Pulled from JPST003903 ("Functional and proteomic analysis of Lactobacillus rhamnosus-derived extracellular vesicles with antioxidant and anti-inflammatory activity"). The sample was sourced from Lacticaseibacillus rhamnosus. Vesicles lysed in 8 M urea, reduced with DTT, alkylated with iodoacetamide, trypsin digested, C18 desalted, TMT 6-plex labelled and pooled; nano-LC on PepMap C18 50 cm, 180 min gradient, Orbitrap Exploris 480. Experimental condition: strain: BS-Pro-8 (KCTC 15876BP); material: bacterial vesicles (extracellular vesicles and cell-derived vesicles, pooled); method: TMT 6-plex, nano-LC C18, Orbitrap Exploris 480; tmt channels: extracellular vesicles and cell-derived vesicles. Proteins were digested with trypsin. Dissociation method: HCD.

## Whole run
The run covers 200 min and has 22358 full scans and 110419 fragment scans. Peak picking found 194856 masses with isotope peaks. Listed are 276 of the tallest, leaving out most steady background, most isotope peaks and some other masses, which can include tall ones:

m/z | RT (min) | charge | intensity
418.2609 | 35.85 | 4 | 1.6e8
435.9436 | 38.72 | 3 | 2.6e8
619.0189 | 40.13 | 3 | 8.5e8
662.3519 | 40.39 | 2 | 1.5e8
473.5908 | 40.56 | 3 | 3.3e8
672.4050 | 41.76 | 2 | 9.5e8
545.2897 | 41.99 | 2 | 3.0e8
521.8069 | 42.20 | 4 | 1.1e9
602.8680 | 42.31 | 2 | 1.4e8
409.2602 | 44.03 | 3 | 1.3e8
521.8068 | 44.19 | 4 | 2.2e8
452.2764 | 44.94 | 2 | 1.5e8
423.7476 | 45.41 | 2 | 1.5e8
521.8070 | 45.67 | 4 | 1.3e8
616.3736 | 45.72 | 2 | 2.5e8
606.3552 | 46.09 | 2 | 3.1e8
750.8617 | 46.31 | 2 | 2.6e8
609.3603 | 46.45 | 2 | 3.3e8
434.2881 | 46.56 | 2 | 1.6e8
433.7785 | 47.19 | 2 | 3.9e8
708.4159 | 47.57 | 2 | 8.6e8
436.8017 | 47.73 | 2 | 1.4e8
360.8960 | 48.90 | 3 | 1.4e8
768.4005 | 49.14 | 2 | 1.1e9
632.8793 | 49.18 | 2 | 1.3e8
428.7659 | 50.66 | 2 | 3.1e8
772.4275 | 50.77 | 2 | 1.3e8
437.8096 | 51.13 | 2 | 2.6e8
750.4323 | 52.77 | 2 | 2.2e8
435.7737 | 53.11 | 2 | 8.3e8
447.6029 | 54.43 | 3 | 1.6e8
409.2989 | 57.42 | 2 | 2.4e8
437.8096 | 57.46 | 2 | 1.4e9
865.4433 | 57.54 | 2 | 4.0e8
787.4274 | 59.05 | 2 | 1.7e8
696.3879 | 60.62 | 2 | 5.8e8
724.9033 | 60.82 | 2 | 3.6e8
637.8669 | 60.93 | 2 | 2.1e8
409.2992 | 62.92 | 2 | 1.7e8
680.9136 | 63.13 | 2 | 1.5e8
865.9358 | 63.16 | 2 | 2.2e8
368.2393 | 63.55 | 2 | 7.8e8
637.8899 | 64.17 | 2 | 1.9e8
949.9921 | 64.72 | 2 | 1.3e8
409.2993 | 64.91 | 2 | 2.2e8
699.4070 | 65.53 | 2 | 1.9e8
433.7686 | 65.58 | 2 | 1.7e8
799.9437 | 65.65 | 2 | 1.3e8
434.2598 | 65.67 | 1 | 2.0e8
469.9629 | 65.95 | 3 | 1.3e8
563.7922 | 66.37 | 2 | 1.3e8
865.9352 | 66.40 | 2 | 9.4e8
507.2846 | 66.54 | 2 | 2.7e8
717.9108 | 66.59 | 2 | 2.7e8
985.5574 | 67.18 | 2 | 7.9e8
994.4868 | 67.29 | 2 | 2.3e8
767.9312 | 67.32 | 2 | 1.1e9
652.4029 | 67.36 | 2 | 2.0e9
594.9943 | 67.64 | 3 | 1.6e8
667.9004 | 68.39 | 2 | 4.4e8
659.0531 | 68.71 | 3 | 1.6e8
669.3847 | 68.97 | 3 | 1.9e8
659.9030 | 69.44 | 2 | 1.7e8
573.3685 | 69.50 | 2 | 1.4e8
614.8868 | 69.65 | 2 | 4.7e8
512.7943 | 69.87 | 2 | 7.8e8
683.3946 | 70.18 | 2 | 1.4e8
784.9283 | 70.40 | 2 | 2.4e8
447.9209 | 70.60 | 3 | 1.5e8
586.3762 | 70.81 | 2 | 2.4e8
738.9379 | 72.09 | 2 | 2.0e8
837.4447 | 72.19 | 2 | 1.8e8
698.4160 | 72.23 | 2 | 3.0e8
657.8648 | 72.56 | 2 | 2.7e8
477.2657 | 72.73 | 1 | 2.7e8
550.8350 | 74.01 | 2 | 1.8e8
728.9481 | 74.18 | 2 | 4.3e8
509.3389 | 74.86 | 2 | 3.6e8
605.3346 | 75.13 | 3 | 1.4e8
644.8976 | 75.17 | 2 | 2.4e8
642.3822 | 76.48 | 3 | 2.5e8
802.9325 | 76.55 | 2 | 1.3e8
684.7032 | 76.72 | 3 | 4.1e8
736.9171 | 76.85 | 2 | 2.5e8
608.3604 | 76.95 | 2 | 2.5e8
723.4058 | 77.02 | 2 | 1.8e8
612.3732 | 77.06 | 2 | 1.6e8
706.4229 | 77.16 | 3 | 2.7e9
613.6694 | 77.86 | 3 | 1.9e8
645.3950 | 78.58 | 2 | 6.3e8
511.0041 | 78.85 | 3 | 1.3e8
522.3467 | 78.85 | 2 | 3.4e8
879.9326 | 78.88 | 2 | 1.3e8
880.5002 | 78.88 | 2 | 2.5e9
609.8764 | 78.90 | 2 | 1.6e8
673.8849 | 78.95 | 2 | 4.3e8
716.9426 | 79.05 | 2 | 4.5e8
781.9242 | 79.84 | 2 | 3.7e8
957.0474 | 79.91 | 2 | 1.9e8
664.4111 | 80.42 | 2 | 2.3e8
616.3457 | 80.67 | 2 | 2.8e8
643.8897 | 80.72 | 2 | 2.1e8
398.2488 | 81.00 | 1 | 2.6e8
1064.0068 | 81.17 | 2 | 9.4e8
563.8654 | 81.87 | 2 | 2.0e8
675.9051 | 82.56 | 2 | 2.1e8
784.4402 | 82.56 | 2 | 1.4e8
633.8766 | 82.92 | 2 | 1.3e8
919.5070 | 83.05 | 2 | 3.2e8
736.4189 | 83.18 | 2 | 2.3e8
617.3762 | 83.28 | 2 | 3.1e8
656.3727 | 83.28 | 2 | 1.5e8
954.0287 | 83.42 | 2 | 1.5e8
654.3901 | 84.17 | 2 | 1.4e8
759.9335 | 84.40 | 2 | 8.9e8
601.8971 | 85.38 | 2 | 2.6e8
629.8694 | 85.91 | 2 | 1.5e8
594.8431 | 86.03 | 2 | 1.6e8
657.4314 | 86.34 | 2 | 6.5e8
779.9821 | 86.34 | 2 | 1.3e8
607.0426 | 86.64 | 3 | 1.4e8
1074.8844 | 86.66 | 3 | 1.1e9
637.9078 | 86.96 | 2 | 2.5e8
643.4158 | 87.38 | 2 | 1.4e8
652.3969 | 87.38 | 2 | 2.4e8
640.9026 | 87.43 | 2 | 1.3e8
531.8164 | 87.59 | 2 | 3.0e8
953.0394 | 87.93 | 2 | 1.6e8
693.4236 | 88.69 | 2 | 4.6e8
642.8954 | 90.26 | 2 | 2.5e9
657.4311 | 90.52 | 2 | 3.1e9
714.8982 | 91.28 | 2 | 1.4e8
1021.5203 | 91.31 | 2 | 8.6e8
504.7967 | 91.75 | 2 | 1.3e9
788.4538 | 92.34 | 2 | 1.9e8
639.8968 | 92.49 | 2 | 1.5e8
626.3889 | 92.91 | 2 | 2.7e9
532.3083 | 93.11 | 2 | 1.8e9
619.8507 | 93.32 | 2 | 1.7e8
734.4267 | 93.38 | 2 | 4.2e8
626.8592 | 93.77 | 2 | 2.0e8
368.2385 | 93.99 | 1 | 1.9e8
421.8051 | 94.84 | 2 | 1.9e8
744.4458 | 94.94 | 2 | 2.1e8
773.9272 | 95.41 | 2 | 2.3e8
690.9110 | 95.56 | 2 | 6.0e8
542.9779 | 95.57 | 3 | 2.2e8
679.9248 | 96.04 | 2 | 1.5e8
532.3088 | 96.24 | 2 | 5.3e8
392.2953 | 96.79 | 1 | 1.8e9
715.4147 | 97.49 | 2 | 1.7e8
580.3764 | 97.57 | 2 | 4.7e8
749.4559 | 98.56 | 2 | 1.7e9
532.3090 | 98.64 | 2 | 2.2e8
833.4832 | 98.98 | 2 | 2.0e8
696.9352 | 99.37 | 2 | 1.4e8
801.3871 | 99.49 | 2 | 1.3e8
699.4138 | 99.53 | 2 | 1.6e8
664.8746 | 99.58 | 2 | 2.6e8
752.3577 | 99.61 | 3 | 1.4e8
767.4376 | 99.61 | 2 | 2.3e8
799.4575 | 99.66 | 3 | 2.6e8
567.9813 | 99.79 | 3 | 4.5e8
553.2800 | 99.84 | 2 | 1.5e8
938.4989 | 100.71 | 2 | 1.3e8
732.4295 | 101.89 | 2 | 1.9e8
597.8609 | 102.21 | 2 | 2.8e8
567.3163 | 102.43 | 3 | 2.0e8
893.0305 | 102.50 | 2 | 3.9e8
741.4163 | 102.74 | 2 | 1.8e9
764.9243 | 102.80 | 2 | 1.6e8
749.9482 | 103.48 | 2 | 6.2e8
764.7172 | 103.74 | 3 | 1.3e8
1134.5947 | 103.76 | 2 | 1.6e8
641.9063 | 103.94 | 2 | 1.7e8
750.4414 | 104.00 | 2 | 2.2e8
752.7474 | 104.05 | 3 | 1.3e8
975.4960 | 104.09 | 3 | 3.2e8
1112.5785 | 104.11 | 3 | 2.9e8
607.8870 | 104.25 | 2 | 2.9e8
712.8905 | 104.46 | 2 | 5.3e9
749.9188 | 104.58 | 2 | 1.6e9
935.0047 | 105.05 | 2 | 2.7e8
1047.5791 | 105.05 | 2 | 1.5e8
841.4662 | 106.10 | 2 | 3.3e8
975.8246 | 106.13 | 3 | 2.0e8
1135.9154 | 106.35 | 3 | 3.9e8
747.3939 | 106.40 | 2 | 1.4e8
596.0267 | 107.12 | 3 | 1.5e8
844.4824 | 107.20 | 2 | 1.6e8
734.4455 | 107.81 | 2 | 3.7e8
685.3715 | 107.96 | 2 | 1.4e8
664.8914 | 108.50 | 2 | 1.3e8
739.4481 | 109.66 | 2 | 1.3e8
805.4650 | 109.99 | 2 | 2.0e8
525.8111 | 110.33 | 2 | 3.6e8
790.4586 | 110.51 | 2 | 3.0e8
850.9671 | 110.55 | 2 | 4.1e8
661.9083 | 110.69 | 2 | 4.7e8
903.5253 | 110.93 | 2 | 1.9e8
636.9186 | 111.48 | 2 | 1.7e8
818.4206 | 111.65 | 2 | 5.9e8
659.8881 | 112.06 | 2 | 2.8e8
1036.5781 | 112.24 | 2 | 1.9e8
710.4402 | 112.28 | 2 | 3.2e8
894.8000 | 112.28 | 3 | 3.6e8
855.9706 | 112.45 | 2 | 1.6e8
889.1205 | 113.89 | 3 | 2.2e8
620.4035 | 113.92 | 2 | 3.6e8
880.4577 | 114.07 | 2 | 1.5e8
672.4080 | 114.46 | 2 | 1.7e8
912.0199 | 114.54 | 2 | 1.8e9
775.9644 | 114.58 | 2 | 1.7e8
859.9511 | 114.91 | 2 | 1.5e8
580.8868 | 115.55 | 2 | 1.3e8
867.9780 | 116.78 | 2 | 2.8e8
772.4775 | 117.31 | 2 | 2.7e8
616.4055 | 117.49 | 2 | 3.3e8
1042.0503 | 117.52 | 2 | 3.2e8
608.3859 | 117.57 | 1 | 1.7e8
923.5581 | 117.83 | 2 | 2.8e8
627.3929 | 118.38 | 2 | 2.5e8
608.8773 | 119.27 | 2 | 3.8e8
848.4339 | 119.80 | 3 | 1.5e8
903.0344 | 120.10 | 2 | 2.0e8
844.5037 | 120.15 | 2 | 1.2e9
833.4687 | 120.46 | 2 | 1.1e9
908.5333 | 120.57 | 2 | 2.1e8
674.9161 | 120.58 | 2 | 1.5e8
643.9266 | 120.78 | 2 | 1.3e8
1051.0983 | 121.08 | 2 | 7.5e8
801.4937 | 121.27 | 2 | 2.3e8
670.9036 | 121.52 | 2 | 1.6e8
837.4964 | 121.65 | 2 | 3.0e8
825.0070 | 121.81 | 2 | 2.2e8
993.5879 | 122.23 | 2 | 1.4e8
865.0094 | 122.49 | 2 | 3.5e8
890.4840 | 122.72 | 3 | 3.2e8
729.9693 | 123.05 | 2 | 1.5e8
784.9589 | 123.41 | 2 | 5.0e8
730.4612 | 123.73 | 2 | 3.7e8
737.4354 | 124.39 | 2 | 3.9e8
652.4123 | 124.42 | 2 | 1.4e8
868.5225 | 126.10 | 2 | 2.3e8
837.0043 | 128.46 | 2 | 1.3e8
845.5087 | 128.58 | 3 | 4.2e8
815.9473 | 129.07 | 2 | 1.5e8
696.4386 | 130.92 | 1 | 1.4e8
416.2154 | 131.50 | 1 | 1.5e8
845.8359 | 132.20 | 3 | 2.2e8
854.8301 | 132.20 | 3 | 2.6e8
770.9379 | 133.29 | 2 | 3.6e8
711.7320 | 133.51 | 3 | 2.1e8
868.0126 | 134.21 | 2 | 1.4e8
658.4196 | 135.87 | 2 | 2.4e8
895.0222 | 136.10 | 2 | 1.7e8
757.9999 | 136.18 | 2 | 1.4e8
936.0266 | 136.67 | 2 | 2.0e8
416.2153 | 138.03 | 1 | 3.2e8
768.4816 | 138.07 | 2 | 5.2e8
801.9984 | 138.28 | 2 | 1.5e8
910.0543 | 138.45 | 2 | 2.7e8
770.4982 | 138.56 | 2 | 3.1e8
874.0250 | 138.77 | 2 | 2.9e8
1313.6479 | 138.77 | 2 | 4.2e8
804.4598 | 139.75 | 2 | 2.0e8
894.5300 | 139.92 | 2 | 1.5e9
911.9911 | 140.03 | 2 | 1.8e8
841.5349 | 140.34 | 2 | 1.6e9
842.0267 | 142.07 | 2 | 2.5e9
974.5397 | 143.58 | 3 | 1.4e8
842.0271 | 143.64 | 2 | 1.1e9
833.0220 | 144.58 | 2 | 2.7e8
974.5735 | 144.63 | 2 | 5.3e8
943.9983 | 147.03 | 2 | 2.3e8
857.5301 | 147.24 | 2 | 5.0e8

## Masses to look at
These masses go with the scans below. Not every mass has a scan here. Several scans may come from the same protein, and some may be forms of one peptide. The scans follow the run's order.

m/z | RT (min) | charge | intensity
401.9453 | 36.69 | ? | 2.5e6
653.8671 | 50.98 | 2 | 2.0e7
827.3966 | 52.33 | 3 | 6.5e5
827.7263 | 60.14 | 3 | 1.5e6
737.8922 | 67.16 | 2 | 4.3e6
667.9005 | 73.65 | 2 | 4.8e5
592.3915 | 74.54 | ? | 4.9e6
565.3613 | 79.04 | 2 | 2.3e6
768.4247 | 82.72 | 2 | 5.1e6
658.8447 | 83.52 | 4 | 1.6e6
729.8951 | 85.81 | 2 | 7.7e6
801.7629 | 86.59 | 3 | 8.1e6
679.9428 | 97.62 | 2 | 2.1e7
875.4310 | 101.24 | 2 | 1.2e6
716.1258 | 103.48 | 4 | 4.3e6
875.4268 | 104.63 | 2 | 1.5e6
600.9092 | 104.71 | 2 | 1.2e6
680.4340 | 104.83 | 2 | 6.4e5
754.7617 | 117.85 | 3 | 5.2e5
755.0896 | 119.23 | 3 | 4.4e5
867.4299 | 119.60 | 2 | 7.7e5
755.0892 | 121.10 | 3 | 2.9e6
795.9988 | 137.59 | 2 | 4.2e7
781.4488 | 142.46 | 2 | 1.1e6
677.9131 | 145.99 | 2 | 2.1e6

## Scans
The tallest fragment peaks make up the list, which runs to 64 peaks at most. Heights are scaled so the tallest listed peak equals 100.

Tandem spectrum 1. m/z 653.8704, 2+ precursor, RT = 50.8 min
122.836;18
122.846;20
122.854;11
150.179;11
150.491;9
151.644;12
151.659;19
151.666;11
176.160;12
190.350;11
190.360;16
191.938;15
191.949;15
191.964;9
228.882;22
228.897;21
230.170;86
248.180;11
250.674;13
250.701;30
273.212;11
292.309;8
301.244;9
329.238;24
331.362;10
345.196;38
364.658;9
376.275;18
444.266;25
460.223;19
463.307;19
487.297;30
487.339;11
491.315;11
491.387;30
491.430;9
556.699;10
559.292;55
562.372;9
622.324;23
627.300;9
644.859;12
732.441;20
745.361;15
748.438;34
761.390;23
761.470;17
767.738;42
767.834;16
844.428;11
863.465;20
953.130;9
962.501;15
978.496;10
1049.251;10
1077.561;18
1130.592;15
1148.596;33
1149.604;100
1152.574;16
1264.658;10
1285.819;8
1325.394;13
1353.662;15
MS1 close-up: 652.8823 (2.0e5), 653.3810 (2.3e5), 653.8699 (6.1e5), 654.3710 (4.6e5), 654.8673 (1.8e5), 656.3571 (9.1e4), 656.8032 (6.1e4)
Call: (tmt)-VDDGEVSK(tmt)
Match probability: 0.99
From: Glutamine--fructose-6-phosphate aminotransferase [isomerizing] (glmS, A0AAP8J3B0)
Peak assignments: intact tag at 230.170, a1 at 301.244, b1 at 329.238, y1 at 376.275, b2 at 444.266, y2 at 463.307, b3 at 559.292, y3 at 562.372, parent-H2O^2 at 644.859, b5 at 745.361, y5 at 748.438, b6 at 844.428, y6 at 863.465, y7 at 978.496

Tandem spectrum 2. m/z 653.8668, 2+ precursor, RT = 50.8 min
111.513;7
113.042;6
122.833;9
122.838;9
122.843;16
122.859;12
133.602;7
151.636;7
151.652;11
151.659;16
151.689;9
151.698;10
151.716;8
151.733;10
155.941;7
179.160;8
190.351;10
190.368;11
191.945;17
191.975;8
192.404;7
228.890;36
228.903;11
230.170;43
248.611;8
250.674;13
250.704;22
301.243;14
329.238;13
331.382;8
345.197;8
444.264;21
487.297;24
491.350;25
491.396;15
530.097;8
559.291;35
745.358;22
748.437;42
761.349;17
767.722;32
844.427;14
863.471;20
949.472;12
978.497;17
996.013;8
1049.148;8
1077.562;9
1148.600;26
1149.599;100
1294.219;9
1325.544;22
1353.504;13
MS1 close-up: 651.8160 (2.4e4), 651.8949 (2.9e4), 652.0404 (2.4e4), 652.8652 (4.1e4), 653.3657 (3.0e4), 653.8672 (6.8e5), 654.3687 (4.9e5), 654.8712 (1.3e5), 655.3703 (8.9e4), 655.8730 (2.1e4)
The same precursor as scan 1 and at about the same time. Recurring here: that scan's b1, b2, b3, b5, b6, y5, y6 and y7.
Call: (tmt)-VDDGEVSK(tmt)
Match probability: 0.99
From: Glutamine--fructose-6-phosphate aminotransferase [isomerizing] (glmS, A0AAP8J3B0)
Peak assignments: intact tag at 230.170, a1 at 301.243, b1 at 329.238, b2 at 444.264, b3 at 559.291, b5 at 745.358, y5 at 748.437, b6 at 844.427, y6 at 863.471, y7 at 978.497

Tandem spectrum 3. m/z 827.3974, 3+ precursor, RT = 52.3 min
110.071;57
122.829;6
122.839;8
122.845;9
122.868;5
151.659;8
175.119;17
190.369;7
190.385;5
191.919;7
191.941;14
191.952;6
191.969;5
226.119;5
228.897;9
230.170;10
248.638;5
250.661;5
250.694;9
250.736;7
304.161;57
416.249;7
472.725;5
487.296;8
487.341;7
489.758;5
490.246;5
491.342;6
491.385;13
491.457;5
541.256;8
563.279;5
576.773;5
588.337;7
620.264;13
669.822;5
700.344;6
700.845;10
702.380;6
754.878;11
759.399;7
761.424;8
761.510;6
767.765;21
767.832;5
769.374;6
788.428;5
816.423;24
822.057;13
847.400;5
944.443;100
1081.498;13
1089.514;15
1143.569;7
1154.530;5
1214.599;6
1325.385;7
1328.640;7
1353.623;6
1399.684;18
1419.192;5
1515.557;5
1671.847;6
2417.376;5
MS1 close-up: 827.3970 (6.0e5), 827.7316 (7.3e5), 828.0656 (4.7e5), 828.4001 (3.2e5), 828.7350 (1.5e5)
Call: (tmt)-WATNGGPTEANAHPQVSNDER
Match probability: 0.99
From: Glutamine--fructose-6-phosphate aminotransferase [isomerizing] (glmS, A0AAP8J3B0)
Peak assignments: imm H at 110.071, y1 at 175.119, int. PQ at 226.119, intact tag at 230.170, y2 at 304.161, b1 at 416.249, y8^2 at 472.725, y9^2 at 541.256, y10^2 at 576.773, b3 at 588.337, y5 at 620.264, b4 at 702.380, b5 at 759.399, a6 at 788.428, b6 at 816.423, y7 at 847.400, y8 at 944.443, y9 at 1081.498, b9 at 1143.569, b10 at 1214.599, b11 at 1328.640, b12 at 1399.684

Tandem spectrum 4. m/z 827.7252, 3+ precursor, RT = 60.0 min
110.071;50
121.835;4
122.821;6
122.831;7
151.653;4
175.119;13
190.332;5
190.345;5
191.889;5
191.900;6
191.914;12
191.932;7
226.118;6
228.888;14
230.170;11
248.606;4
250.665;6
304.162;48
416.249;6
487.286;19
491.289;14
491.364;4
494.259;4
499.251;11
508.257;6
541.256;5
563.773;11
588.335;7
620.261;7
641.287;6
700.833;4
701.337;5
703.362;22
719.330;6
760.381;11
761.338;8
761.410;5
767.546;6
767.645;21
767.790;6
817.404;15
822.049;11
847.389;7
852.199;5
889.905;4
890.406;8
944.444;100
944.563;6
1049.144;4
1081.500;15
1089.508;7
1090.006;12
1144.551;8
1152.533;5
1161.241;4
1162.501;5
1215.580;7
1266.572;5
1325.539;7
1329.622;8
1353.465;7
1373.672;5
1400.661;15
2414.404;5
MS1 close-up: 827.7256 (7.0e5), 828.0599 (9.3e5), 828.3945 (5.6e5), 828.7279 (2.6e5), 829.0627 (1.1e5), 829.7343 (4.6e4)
Against scan 3, this peptide measures about 0.98 Da heavier. Recurring here: that scan's b3, y1, y2, y5, y7, y8, y9 and y9^2. Shifted by that mass: scan 3's b4 to 703.362, b5 to 760.381, b6 to 817.404, b9 to 1144.551, b10 to 1215.580.
Call: (tmt)-WATN(deam)GGPTEANAHPQVSNDER
Match probability: 0.99
From: Glutamine--fructose-6-phosphate aminotransferase [isomerizing] (glmS, A0AAP8J3B0)
Peak assignments: imm H at 110.071, y1 at 175.119, int. PQ at 226.118, intact tag at 230.170, y2 at 304.162, b1 at 416.249, b2 at 487.286, y9^2 at 541.256, b3 at 588.335, y5 at 620.261, int. PQVSND at 641.287, b4 at 703.362, y6 at 719.330, b5 at 760.381, b6 at 817.404, parent-NH3^3 at 822.049, y7 at 847.389, y17^2 at 889.905, y17^2 iso1 at 890.406, y8 at 944.444, y9 at 1081.500, b19^2 at 1089.508, b19^2 iso1 at 1090.006, b9 at 1144.551, y10 at 1152.533, b10 at 1215.580, y11 at 1266.572, b11 at 1329.622, b12 at 1400.661

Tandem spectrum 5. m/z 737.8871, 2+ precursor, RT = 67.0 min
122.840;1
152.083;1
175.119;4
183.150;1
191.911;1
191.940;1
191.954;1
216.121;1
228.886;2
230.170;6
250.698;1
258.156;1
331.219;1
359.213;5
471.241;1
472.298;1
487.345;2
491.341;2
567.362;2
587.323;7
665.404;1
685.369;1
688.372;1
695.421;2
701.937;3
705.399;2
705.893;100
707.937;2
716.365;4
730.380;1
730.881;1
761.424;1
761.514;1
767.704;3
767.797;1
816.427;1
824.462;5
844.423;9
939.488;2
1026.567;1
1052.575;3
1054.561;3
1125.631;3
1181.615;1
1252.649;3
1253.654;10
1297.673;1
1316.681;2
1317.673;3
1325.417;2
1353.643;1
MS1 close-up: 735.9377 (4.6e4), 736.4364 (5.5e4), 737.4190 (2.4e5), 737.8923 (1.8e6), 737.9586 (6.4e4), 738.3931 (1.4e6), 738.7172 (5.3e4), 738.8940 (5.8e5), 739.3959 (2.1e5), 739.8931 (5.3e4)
Call: (tmt)-EIDEQPIVM(ox)R
Match probability: 0.90
From: Glutamine--fructose-6-phosphate aminotransferase [isomerizing] (glmS, A0AAP8J3B0)
Peak assignments: y1 at 175.119, intact tag at 230.170, y2-CH4SO at 258.156, a1 at 331.219, b1 at 359.213, b2 at 472.298, y5-CH4SO at 567.362, b3 at 587.323, a4 at 688.372, y6-CH4SO at 695.421, parent-CH4SO^2 at 705.893, b4 at 716.365, a5 at 816.427, y7-CH4SO at 824.462, b5 at 844.423, y8-CH4SO at 939.488, a7 at 1026.567, y9-CH4SO at 1052.575, b7 at 1054.561

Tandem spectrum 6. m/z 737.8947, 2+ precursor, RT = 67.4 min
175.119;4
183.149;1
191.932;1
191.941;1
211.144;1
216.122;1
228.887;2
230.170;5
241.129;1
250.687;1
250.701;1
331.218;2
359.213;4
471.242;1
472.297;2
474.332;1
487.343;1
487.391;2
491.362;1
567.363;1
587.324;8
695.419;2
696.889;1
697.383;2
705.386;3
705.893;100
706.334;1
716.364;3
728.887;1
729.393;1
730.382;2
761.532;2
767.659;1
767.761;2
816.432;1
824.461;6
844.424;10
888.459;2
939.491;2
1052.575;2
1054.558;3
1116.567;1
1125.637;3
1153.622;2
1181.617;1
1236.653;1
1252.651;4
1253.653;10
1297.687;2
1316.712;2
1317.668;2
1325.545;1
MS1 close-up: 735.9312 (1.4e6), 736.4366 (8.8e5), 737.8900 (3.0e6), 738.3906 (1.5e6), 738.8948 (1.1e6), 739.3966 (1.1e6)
Same precursor as scan 5 and at about the same time. Shared peaks include scan 5's b1, b2, b3, b4, b5, b7 and y1.
Call: (tmt)-EIDEQPIVM(ox)R
Match probability: 0.99
From: Glutamine--fructose-6-phosphate aminotransferase [isomerizing] (glmS, A0AAP8J3B0)
Peak assignments: y1 at 175.119, intact tag at 230.170, a1 at 331.218, b1 at 359.213, b2 at 472.297, y5-CH4SO at 567.363, b3 at 587.324, y6-CH4SO at 695.419, parent-CH4SO^2 at 705.893, b4 at 716.364, parent-H2O^2 at 728.887, parent-H2O^2 iso1 at 729.393, a5 at 816.432, y7-CH4SO at 824.461, b5 at 844.424, y7 at 888.459, y8-CH4SO at 939.491, y9-CH4SO at 1052.575, b7 at 1054.558, y9 at 1116.567, a8 at 1125.637, b8 at 1153.622

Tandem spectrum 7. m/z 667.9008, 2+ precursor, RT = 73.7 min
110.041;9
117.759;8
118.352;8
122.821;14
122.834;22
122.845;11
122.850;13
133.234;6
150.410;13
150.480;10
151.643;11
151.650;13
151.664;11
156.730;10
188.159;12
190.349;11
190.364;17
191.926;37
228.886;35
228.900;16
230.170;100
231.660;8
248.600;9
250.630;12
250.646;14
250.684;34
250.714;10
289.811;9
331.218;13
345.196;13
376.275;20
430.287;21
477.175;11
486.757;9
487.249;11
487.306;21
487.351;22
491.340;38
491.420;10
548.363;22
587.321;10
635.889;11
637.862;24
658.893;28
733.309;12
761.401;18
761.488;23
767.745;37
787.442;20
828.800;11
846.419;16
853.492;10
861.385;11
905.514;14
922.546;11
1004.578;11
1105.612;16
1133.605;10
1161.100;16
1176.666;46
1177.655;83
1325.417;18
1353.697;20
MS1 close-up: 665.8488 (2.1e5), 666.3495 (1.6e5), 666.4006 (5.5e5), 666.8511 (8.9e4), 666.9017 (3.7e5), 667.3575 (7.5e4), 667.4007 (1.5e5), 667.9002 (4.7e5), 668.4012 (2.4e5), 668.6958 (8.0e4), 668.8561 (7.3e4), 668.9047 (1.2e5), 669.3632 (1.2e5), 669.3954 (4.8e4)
Call: (tmt)-TVLEDATK(tmt)
Match probability: 0.90
From: N-acetyltransferase (E6L36_00750, A0A508YL59)
Peak assignments: intact tag at 230.170, b1 at 331.218, y1 at 376.275, b2 at 430.287, y3 at 548.363, parent-H2O^2 at 658.893, b5 at 787.442, y6 at 905.514, y7 at 1004.578

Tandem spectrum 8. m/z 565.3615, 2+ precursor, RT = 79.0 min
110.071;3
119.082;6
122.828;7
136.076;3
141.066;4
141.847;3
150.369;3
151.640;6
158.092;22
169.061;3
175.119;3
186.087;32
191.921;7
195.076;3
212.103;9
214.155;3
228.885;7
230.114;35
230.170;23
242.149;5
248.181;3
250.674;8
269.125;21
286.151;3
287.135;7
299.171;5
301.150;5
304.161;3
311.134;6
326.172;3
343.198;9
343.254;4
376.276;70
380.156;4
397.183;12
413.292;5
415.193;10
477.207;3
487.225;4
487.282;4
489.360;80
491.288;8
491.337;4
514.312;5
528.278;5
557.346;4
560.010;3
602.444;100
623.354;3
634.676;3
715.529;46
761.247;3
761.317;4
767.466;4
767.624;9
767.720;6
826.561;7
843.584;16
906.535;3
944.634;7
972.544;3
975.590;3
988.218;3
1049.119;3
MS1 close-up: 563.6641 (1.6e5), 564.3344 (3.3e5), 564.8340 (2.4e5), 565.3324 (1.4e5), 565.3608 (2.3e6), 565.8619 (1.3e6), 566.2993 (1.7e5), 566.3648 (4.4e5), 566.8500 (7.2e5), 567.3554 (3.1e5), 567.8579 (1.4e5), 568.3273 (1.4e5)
Call: NATQILLK(tmt)
Match probability: 0.99
From: Glutamine--fructose-6-phosphate aminotransferase [isomerizing] (glmS, A0AAP8J3B0)
Peak assignments: a2 at 158.092, b2-NH3 at 169.061, b2 at 186.087, int. TQ-H2O at 212.103, int. QI-CO at 214.155, int. TQ at 230.114, intact tag at 230.170, int. QI at 242.149, b3-H2O at 269.125, b3 at 287.135, int. ATQ at 301.150, int. TQI at 343.198, y1 at 376.276, b4-H2O at 397.183, b4 at 415.193, y2 at 489.360, b5 at 528.278, y3 at 602.444, b6-H2O at 623.354, y4 at 715.529, y5-NH3 at 826.561, y5 at 843.584, y6 at 944.634

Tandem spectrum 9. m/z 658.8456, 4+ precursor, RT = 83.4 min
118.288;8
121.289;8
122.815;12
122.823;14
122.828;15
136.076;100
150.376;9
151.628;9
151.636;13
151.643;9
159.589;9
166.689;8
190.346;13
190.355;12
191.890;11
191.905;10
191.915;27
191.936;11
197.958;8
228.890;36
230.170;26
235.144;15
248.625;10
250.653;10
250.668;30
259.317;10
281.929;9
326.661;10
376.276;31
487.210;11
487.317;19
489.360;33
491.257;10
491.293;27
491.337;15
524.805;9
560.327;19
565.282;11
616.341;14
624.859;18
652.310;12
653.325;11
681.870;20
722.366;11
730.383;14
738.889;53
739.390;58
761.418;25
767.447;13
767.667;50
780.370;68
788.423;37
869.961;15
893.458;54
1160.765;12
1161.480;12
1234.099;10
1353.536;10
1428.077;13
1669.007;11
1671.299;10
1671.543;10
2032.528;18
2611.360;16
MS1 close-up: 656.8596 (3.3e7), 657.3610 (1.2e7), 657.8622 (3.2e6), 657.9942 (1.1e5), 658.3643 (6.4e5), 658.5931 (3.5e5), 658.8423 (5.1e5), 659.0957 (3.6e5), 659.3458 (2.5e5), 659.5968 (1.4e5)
Call: (tmt)-GYDSAGIYVNDQAGHDHLIK(tmt) via the M+1 peak
Match probability: 0.99
From: Glutamine--fructose-6-phosphate aminotransferase [isomerizing] (glmS, A0AAP8J3B0)
Peak assignments: imm Y at 136.076, intact tag at 230.170, y1 at 376.276, y2 at 489.360, y7^2 at 524.805, y8^2 at 560.327, b3 at 565.282, b4 at 652.310, y10^2 at 681.870, y11-NH3^2 at 730.383, y11^2 at 738.889, y11^2 iso1 at 739.390, b6 at 780.370, y12^2 at 788.423, y13^2 at 869.961, b7 at 893.458

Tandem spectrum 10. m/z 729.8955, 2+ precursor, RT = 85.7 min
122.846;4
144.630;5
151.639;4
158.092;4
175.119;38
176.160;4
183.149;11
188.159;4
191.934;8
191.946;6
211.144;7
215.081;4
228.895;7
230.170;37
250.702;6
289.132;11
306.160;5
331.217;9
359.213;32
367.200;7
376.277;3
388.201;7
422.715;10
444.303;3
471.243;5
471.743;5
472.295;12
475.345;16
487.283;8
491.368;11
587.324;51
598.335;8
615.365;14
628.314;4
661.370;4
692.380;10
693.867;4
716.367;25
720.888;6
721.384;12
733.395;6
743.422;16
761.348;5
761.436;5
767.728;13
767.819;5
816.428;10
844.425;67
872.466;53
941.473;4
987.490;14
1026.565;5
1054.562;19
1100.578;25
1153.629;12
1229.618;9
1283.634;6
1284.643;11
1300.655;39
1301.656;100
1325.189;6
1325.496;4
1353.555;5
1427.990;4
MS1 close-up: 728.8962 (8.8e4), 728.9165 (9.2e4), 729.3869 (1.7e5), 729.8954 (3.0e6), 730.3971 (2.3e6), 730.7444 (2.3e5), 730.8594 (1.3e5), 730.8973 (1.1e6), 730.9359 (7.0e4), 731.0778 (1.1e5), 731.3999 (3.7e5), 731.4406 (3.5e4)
Relative to scan 5, the neutral mass is about 15.98 Da lighter. The peaks in common include that scan's b1, b2, b3, b4, b5, b7 and y1.
Call: (tmt)-EIDEQPIVMR
Match probability: 0.99
From: Glutamine--fructose-6-phosphate aminotransferase [isomerizing] (glmS, A0AAP8J3B0)
Peak assignments: y1-NH3 at 158.092, y1 at 175.119, int. PI-CO at 183.149, int. PI at 211.144, intact tag at 230.170, y2-NH3 at 289.132, y2 at 306.160, a1 at 331.217, b1 at 359.213, y3-NH3 at 388.201, a2 at 444.303, b2 at 472.295, b3 at 587.324, y5-NH3 at 598.335, y5 at 615.365, b4 at 716.367, parent-H2O^2 at 720.888, parent-NH3^2 at 721.384, y6 at 743.422, a5 at 816.428, b5 at 844.425, y7 at 872.466, b6 at 941.473, y8 at 987.490, a7 at 1026.565, b7 at 1054.562, y9 at 1100.578, b8 at 1153.629

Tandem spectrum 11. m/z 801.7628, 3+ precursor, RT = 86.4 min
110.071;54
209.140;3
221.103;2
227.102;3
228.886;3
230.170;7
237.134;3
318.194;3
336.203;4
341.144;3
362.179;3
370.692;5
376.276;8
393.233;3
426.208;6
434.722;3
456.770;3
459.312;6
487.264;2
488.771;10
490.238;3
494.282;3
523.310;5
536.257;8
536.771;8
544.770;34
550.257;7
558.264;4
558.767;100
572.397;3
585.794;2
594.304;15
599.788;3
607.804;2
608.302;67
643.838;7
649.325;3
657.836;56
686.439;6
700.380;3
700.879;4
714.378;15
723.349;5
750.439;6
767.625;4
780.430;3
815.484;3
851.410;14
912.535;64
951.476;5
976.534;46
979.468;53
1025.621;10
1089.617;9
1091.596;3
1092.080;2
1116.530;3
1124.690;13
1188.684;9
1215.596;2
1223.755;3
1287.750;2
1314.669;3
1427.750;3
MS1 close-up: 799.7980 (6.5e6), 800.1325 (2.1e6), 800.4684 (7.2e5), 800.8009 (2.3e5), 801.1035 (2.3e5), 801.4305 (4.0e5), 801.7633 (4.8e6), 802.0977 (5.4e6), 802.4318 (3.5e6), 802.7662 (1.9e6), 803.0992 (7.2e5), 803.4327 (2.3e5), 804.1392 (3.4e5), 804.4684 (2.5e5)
Call: (tmt)-YTDNQQHVVIPENLM(ox)K(tmt)
Match probability: 0.99
From: Glutamine--fructose-6-phosphate aminotransferase [isomerizing] (glmS, A0AAP8J3B0)
Peak assignments: imm H at 110.071, int. HV-CO at 209.140, int. PE at 227.102, intact tag at 230.170, int. HV at 237.134, int. HVV at 336.203, int. PEN at 341.144, y1 at 376.276, b1 at 393.233, y6-CH4SO^2 at 456.770, y2-CH4SO at 459.312, y6^2 at 488.771, b2 at 494.282, y2 at 523.310, b7-NH3^2 at 550.257, b7^2 at 558.767, y3-CH4SO at 572.397, b8-NH3^2 at 599.788, b8^2 at 608.302, b9-NH3^2 at 649.325, b9^2 at 657.836, y4-CH4SO at 686.439, b10^2 at 714.378, b4 at 723.349, y4 at 750.439, parent-CH4SO^3 at 780.430, y5-CH4SO at 815.484, b5 at 851.410, y6-CH4SO at 912.535, a6 at 951.476, y6 at 976.534, b6 at 979.468, y7-CH4SO at 1025.621, y7 at 1089.617, b7 at 1116.530, y8-CH4SO at 1124.690, y8 at 1188.684, b8 at 1215.596, y9-CH4SO at 1223.755, y9 at 1287.750, b9 at 1314.669, b10 at 1427.750

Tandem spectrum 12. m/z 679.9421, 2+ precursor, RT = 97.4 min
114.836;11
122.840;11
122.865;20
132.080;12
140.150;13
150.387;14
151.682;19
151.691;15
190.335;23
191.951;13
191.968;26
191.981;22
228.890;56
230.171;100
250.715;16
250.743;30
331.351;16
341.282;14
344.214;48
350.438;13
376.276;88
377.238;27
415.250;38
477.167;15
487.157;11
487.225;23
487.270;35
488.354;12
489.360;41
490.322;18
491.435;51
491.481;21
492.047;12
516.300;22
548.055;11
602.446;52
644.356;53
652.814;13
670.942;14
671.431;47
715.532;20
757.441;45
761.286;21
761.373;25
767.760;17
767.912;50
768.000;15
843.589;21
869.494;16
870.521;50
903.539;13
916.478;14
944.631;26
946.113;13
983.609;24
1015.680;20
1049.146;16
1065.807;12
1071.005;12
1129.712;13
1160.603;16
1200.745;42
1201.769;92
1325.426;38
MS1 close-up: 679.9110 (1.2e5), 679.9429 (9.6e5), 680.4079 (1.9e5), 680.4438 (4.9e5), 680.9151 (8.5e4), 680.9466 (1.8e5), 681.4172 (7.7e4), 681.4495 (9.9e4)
Compared with scan 8, this peptide measures about 229.16 Da heavier. Recurring here: that scan's y1, y2, y3, y4, y5 and y6. Shifted by that mass: that scan's b2 to 415.250, b3 to 516.300, b4 to 644.356, b5 to 757.441.
Call: (tmt)-NATQILLK(tmt)
Match probability: 0.99
From: Glutamine--fructose-6-phosphate aminotransferase [isomerizing] (glmS, A0AAP8J3B0)
Peak assignments: intact tag at 230.171, b1 at 344.214, y1 at 376.276, b2 at 415.250, y2 at 489.360, b3 at 516.300, y3 at 602.446, b4 at 644.356, parent-H2O^2 at 670.942, parent-NH3^2 at 671.431, y4 at 715.532, b5 at 757.441, y5 at 843.589, b6 at 870.521, y6 at 944.631, b7 at 983.609, y7 at 1015.680

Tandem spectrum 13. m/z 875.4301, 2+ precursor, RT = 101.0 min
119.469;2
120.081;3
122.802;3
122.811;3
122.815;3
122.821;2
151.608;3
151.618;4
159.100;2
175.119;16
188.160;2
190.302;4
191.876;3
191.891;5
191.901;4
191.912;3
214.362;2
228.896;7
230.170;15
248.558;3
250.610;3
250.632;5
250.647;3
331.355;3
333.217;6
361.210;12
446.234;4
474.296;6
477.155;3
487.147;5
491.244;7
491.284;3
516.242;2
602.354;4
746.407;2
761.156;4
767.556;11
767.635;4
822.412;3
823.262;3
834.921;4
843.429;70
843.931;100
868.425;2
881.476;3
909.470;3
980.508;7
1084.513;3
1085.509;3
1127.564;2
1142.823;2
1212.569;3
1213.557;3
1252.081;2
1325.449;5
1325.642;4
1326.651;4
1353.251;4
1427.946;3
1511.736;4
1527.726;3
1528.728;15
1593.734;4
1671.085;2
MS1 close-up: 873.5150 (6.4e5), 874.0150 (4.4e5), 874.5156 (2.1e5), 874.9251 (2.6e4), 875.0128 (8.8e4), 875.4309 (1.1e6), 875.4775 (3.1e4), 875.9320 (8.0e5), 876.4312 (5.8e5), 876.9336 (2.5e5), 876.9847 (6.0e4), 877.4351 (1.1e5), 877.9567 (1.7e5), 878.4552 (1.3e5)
Call: (tmt)-MIQGSYAFSM(ox)VDR
Match probability: 0.90
From: Glutamine--fructose-6-phosphate aminotransferase [isomerizing] (glmS, A0AAP8J3B0)
Peak assignments: imm F at 120.081, y1 at 175.119, intact tag at 230.170, a1 at 333.217, b1 at 361.210, b2 at 474.296, b3 at 602.354, b5 at 746.407, parent-CH4SO^2 at 843.429, parent-CH4SO^2 iso1 at 843.931, a6 at 881.476, b6 at 909.470, b7 at 980.508, y11-CH4SO at 1212.569, y12-CH4SO at 1325.642, y12-CH4SO iso1 at 1326.651, b12-CH4SO at 1511.736

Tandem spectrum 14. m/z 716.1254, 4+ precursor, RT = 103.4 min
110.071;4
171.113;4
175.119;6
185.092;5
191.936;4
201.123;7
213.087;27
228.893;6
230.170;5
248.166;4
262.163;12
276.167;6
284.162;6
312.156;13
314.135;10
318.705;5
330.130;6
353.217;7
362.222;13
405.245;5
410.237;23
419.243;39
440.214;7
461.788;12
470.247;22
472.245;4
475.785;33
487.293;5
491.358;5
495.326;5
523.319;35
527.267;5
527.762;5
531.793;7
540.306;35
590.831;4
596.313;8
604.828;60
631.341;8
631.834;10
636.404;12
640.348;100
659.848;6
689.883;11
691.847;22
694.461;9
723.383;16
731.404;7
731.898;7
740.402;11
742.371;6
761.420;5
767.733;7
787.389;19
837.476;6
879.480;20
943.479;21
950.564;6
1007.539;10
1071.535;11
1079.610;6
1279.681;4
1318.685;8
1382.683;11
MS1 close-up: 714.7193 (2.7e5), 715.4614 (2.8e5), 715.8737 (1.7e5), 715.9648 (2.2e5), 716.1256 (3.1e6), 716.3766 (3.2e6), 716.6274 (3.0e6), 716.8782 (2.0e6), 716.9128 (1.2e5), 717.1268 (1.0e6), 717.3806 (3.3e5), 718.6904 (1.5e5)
Call: (tmt)-VGHISNLEEAVTPDVQGVM(ox)GIGHTR
Match probability: 0.99
From: Glutamine--fructose-6-phosphate aminotransferase [isomerizing] (glmS, A0AAP8J3B0)
Peak assignments: imm H at 110.071, int. AV at 171.113, y1 at 175.119, int. PD-CO at 185.092, int. IS at 201.123, int. PD at 213.087, intact tag at 230.170, b3^2 at 262.163, y2 at 276.167, int. PDV at 312.156, int. TPD at 314.135, b4^2 at 318.705, int. EEA at 330.130, b5-H2O^2 at 353.217, b5^2 at 362.222, b6-H2O^2 at 410.237, b6^2 at 419.243, int. PDVQ at 440.214, y4 at 470.247, y9^2 at 472.245, b7^2 at 475.785, a3 at 495.326, b3 at 523.319, y10-H2O^2 at 527.267, y10-NH3^2 at 527.762, b8-NH3^2 at 531.793, b8^2 at 540.306, b9-NH3^2 at 596.313, b9^2 at 604.828, b10-H2O^2 at 631.341, b10-NH3^2 at 631.834, b4 at 636.404, y6 at 640.348, y13-CH4SO^2 at 659.848, b11^2 at 689.883, y13^2 at 691.847, b12-H2O^2 at 731.404, b12-NH3^2 at 731.898, b12^2 at 740.402, y14^2 at 742.371, y7 at 787.389, b6 at 837.476, y9-CH4SO at 879.480, y9 at 943.479, b7 at 950.564, y10-CH4SO at 1007.539, y10 at 1071.535, b8 at 1079.610, b10 at 1279.681, y13-CH4SO at 1318.685, y13 at 1382.683

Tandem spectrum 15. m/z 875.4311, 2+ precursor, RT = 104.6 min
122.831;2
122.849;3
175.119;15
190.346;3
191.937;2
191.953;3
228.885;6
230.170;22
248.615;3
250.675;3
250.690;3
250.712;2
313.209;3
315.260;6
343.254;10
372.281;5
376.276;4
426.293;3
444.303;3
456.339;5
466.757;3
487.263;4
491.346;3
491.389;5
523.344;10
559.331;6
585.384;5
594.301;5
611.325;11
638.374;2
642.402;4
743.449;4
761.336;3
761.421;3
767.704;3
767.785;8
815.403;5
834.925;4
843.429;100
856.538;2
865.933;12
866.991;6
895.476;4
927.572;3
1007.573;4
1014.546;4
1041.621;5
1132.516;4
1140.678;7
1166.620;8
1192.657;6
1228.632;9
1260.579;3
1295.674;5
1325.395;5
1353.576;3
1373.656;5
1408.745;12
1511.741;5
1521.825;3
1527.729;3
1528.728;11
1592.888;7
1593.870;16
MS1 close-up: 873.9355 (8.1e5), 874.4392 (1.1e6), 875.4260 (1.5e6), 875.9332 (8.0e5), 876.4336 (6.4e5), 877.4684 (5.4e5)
Call: (tmt)-M(ox)IQGSYAFSMVDR
Match probability: 0.90
From: Glutamine--fructose-6-phosphate aminotransferase [isomerizing] (glmS, A0AAP8J3B0)
Peak assignments: y1 at 175.119, intact tag at 230.170, b2-CH4SO at 426.293, parent-CH4SO^2 at 843.429, y10 at 1132.516, y11 at 1260.579, y12 at 1373.656, b12-CH4SO at 1511.741
Probable second peptide in the scan: (tmt)-ILEGTIANVPPQGGR, 2+, precursor 876.01. Ions: b2 at 456.339, b3 at 585.384, y6 at 611.325, b4 at 642.402, b5 at 743.449, b6 at 856.538, y9 at 895.476, b7 at 927.572, b8 at 1041.621, b9 at 1140.678, y13 at 1295.674

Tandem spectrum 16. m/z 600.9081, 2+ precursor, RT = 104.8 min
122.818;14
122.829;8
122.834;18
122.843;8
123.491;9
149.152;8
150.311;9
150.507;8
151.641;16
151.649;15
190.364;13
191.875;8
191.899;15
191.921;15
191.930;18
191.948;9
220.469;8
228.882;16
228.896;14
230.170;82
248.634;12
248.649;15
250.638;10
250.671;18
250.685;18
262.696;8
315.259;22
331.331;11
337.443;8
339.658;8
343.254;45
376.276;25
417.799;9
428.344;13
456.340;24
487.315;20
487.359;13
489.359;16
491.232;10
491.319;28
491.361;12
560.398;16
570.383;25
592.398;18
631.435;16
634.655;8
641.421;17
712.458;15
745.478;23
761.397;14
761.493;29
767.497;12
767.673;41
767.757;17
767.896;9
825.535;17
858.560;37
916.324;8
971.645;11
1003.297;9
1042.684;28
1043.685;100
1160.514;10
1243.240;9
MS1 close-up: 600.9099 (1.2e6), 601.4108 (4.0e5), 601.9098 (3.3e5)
Call: (tmt)-LLNAALK(tmt)
Match probability: 0.90
From: N-acetyltransferase (E6L36_00750, A0A508YL59)
Peak assignments: intact tag at 230.170, a1 at 315.259, b1 at 343.254, y1 at 376.276, a2 at 428.344, b2 at 456.340, y2 at 489.359, y3 at 560.398, b3 at 570.383, parent-NH3^2 at 592.398, y4 at 631.435, b4 at 641.421, b5 at 712.458, y5 at 745.478, b6 at 825.535, y6 at 858.560

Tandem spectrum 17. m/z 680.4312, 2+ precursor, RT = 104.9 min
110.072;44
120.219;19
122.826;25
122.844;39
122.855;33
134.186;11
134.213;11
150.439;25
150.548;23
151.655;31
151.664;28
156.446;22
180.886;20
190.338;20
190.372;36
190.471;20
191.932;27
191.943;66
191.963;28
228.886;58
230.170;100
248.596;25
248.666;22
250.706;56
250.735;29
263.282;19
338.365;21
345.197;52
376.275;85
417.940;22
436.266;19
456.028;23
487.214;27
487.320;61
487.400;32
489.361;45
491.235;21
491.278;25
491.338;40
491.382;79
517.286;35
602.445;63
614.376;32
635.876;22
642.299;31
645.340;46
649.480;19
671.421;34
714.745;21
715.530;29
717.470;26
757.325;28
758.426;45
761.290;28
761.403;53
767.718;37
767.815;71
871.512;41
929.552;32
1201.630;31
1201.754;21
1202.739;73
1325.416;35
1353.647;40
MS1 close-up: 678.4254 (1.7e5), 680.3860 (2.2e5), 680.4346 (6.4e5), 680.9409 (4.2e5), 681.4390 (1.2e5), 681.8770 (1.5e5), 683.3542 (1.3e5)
Against scan 12, the neutral mass is about 0.98 Da heavier. Recurring here: that scan's y1, y2, y3 and y4. Shifted by that mass: scan 12's b1 to 345.197, b3 to 517.286, b4 to 645.340, b5 to 758.426, b6 to 871.512.
Call: (tmt)-N(deam)ATQILLK(tmt)
Match probability: 0.99
From: Glutamine--fructose-6-phosphate aminotransferase [isomerizing] (glmS, A0AAP8J3B0)
Peak assignments: intact tag at 230.170, b1 at 345.197, y1 at 376.275, y2 at 489.361, b3 at 517.286, y3 at 602.445, b4 at 645.340, y4 at 715.530, b5 at 758.426, b6 at 871.512

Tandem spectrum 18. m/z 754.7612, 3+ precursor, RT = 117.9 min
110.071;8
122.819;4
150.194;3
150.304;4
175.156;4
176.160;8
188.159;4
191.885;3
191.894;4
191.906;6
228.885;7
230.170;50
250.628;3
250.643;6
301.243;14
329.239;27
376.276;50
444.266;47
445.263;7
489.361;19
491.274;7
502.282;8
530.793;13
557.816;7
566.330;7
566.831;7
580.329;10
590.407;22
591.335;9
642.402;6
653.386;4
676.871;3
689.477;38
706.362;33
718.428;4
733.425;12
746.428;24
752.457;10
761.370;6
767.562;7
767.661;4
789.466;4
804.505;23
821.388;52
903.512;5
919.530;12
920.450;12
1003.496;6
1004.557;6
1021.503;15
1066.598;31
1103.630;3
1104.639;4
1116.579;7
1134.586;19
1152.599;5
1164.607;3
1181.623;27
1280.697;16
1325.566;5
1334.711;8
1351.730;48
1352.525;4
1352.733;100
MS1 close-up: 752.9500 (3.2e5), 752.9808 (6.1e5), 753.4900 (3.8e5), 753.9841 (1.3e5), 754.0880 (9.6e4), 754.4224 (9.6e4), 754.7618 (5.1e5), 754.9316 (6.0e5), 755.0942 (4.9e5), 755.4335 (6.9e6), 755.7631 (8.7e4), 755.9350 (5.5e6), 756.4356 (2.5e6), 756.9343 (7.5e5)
Call: (tmt)-FYLVHNGVVTNANDLK(tmt)
Match probability: 0.99
From: Glutamine--fructose-6-phosphate aminotransferase [isomerizing] (glmS, A0AAP8J3B0)
Peak assignments: imm H at 110.071, intact tag at 230.170, y1 at 376.276, b5^2 at 445.263, y2 at 489.361, b6^2 at 502.282, b7^2 at 530.793, b8^2 at 580.329, b3 at 653.386, y4 at 718.428, b4 at 752.457, y5 at 789.466, y6 at 903.512, y7 at 1004.557, y8 at 1103.630
Probable second peptide in the scan: (tmt)-VDFDDVTIK(tmt), 2+, precursor 755.44. Ions: b2 at 444.266, y3 at 590.407, b3 at 591.335, y4 at 689.477, b4 at 706.362, y5 at 804.505, b5 at 821.388, y6 at 919.530, b7 at 1021.503, y7 at 1066.598, b8 at 1134.586, y8 at 1181.623

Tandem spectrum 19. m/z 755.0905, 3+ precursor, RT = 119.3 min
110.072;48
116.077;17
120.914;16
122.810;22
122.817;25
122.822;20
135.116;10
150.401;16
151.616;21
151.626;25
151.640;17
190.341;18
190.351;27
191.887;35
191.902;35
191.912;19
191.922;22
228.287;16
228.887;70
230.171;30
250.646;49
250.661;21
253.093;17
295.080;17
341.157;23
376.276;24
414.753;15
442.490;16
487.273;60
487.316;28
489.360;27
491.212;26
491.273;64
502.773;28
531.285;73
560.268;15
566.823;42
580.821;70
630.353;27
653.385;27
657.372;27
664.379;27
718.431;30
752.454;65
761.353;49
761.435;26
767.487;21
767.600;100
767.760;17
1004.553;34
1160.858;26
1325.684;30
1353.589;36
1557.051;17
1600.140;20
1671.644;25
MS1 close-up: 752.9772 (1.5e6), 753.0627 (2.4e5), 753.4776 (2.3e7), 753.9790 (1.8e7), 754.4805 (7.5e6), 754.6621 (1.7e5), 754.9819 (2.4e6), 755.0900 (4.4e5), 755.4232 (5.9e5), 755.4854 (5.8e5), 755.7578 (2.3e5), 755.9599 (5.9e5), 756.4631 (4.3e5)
Compared with scan 18, this peptide measures about 0.99 Da heavier. The peaks in common include scan 18's b3, b4, y1, y2 and y4. Shifted by that mass, divided by the ion's charge: that scan's b6^2 to 502.773, b7^2 to 531.285, b8^2 to 580.821.
Call: (tmt)-FYLVHN(deam)GVVTNANDLK(tmt)
Match probability: 0.80
From: Glutamine--fructose-6-phosphate aminotransferase [isomerizing] (glmS, A0AAP8J3B0), if the peptide is right
Peak assignments: imm H at 110.072, intact tag at 230.171, y1 at 376.276, y2 at 489.360, b6^2 at 502.773, b7^2 at 531.285, b8^2 at 580.821, b9^2 at 630.353, b3 at 653.385, y4 at 718.431, b4 at 752.454

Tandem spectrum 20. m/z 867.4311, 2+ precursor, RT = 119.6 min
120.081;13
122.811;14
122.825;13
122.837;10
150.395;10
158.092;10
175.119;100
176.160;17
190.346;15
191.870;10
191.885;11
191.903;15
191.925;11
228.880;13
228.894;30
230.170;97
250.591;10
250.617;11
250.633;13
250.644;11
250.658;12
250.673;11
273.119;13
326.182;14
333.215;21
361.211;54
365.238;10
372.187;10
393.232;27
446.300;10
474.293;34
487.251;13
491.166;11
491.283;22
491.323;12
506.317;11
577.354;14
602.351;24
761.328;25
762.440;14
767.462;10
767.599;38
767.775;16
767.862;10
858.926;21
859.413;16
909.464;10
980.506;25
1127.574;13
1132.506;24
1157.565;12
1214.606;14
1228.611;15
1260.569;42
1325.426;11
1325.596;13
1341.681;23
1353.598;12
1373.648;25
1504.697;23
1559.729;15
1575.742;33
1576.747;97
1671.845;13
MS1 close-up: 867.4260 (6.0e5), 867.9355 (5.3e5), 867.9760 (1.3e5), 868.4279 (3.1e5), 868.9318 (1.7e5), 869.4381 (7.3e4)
Against scan 13, the neutral mass is about 16.00 Da lighter. Recurring here: that scan's b1, b2, b3, b6, b7 and y1.
Call: (tmt)-MIQGSYAFSMVDR
Match probability: 0.99
From: Glutamine--fructose-6-phosphate aminotransferase [isomerizing] (glmS, A0AAP8J3B0)
Peak assignments: imm F at 120.081, y1-NH3 at 158.092, y1 at 175.119, intact tag at 230.170, y2-NH3 at 273.119, a1 at 333.215, b1 at 361.211, y3-NH3 at 372.187, a2 at 446.300, b2 at 474.293, b3 at 602.351, b6 at 909.464, b7 at 980.506, b8 at 1127.574, y10 at 1132.506, b9 at 1214.606, y11 at 1260.569, y12 at 1373.648, b12 at 1559.729

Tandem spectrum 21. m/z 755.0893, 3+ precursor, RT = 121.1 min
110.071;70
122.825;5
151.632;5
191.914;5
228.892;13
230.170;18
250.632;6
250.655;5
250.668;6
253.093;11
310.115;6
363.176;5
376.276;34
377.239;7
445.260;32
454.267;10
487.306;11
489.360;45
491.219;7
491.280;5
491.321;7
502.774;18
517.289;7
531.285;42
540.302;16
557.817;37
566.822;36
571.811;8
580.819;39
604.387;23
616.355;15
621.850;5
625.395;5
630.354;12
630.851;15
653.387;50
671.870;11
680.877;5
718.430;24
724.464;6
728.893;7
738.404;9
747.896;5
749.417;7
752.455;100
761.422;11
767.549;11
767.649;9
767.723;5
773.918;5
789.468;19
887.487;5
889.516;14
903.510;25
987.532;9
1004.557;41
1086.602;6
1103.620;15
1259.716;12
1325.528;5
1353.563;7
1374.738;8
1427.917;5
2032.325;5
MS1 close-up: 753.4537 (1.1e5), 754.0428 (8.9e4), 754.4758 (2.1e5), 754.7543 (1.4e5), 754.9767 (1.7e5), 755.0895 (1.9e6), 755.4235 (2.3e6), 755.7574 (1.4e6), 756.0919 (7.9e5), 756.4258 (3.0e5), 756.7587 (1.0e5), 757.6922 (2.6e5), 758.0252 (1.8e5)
Relative to scan 18, the neutral mass is about 0.98 Da heavier. Recurring here: scan 18's b4, b5^2, y1, y2, y4, y5, y6 and y8. Moved by the same mass, divided by the ion's charge: scan 18's b6^2 to 502.774, b7^2 to 531.285, b8^2 to 580.819.
Call: (tmt)-FYLVHN(deam)GVVTNANDLK(tmt)
Match probability: 0.90
From: Glutamine--fructose-6-phosphate aminotransferase [isomerizing] (glmS, A0AAP8J3B0)
Peak assignments: imm H at 110.071, intact tag at 230.170, int. HN(deam) at 253.093, int. HN(deam)G at 310.115, y1 at 376.276, b1 at 377.239, b5^2 at 445.260, y2 at 489.360, b6^2 at 502.774, b7^2 at 531.285, b2 at 540.302, b8-H2O^2 at 571.811, b8^2 at 580.819, y3 at 604.387, a3 at 625.395, b9^2 at 630.354, b9^2 iso1 at 630.851, b3 at 653.387, b10-H2O^2 at 671.870, b10^2 at 680.877, y4 at 718.430, a4 at 724.464, b11-H2O^2 at 728.893, y12-NH3^2 at 747.896, parent-NH3^3 at 749.417, b4 at 752.455, y5 at 789.468, b5 at 889.516, y6 at 903.510, y8-NH3 at 1086.602, y8 at 1103.620, y11 at 1374.738

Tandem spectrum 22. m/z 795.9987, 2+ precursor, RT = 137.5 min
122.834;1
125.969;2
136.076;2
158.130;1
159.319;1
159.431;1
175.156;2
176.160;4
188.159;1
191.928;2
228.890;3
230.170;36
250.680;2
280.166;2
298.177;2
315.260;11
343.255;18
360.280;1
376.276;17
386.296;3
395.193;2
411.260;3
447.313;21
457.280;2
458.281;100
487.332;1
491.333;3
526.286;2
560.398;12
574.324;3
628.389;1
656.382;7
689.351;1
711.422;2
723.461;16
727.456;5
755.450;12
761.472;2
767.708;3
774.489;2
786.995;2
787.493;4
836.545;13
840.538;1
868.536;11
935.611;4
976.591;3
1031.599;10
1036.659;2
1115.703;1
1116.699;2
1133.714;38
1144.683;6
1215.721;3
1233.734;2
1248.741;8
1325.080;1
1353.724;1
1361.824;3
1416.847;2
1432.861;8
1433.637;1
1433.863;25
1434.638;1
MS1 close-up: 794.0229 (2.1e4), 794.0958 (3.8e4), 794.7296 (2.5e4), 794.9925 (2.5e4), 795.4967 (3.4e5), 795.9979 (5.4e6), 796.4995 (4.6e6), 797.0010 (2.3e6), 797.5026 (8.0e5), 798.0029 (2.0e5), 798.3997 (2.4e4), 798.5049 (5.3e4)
Call: (tmt)-LDPTVLYIAK(tmt)
Match probability: 0.99
From: Glutamine--fructose-6-phosphate aminotransferase [isomerizing] (glmS, A0AAP8J3B0)
Peak assignments: imm Y at 136.076, intact tag at 230.170, int. PTV-H2O at 280.166, int. PTV at 298.177, a1 at 315.260, b1 at 343.255, y1 at 376.276, int. PTVL at 411.260, y2 at 447.313, b2 at 458.281, y3 at 560.398, int. PTVLY at 574.324, a4 at 628.389, b4 at 656.382, y4 at 723.461, a5 at 727.456, b5 at 755.450, parent-H2O^2 at 786.995, parent-H2O^2 iso1 at 787.493, y5 at 836.545, a6 at 840.538, b6 at 868.536, y6 at 935.611, b7 at 1031.599, y7 at 1036.659, y8-H2O at 1115.703, y8 at 1133.714, b8 at 1144.683, b9 at 1215.721, y9 at 1248.741

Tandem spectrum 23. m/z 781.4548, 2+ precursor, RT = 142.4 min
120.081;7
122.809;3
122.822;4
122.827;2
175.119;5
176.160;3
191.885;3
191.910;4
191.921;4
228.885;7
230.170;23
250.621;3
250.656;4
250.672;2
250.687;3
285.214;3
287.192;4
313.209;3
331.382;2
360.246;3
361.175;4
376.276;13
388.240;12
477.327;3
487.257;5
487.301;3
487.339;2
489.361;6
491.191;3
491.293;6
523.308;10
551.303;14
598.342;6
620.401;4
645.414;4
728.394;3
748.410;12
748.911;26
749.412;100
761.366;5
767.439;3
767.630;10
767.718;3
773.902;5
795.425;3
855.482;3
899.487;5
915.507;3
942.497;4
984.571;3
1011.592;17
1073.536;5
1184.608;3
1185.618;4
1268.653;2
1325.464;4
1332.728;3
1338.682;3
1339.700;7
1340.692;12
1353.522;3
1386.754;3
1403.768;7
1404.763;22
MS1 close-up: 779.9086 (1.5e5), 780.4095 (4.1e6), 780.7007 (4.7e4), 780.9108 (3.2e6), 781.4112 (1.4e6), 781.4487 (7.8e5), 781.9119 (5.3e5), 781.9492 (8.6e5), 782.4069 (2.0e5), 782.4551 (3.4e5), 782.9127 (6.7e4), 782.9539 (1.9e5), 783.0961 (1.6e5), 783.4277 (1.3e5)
Call: (tmt)-GTYPFFMLK(tmt)
Match probability: 0.90
From: Glutamine--fructose-6-phosphate aminotransferase [isomerizing] (glmS, A0AAP8J3B0)
Peak assignments: imm F at 120.081, intact tag at 230.170, b1 at 287.192, a2 at 360.246, y1 at 376.276, b2 at 388.240, y2 at 489.361, a3 at 523.308, b3 at 551.303, y3 at 620.401, b5 at 795.425, b6 at 942.497, y6 at 1011.592, b7 at 1073.536

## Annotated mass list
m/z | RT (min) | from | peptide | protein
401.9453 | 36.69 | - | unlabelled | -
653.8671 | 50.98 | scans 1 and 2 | (tmt)-VDDGEVSK(tmt) | glmS
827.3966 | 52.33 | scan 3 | (tmt)-WATNGGPTEANAHPQVSNDER | glmS
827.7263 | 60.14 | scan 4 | (tmt)-WATN(deam)GGPTEANAHPQVSNDER | glmS
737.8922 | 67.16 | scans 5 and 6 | (tmt)-EIDEQPIVM(ox)R | glmS
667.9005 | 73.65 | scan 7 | (tmt)-TVLEDATK(tmt) | N-acetyltransferase (A0A508YL59)
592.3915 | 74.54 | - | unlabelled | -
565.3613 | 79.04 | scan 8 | NATQILLK(tmt) | glmS
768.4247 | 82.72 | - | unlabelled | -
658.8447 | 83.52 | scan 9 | (tmt)-GYDSAGIYVNDQAGHDHLIK(tmt) via the M+1 peak | glmS
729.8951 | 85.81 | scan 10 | (tmt)-EIDEQPIVMR | glmS
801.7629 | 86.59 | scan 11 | (tmt)-YTDNQQHVVIPENLM(ox)K(tmt) | glmS
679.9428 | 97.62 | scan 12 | (tmt)-NATQILLK(tmt) | glmS
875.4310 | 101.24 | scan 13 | (tmt)-MIQGSYAFSM(ox)VDR | glmS
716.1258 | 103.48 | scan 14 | (tmt)-VGHISNLEEAVTPDVQGVM(ox)GIGHTR | glmS
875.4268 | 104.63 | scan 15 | (tmt)-M(ox)IQGSYAFSMVDR | glmS
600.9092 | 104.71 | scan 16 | (tmt)-LLNAALK(tmt) | N-acetyltransferase (A0A508YL59)
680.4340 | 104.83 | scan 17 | (tmt)-N(deam)ATQILLK(tmt) | glmS
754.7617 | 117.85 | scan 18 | (tmt)-FYLVHNGVVTNANDLK(tmt) | glmS
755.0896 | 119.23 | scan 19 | (tmt)-FYLVHN(deam)GVVTNANDLK(tmt) (uncertain) | glmS, if the peptide is right
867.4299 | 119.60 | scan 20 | (tmt)-MIQGSYAFSMVDR | glmS
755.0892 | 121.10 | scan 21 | (tmt)-FYLVHN(deam)GVVTNANDLK(tmt) | glmS
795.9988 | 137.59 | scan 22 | (tmt)-LDPTVLYIAK(tmt) | glmS
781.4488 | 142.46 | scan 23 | (tmt)-GTYPFFMLK(tmt) | glmS
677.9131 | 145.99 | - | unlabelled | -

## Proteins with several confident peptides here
- Scans 1, 2, 3, 4, 5, 6, 8, 9, 10, 11, 12, 13, 14, 15, 17, 18, 20, 21, 22 and 23: 11 peptides of Glutamine--fructose-6-phosphate aminotransferase [isomerizing] (glmS, A0AAP8J3B0). These scans cover residues 12-19, 28-47, 49-110, 152-174, 239-265 and 271-286 of its 603 residues. Scan 19 may belong here too.
- Scans 7 and 16: 2 peptides of N-acetyltransferase (E6L36_00750, A0A508YL59). These scans cover residues 104-110 and 144-151 of its 166 residues.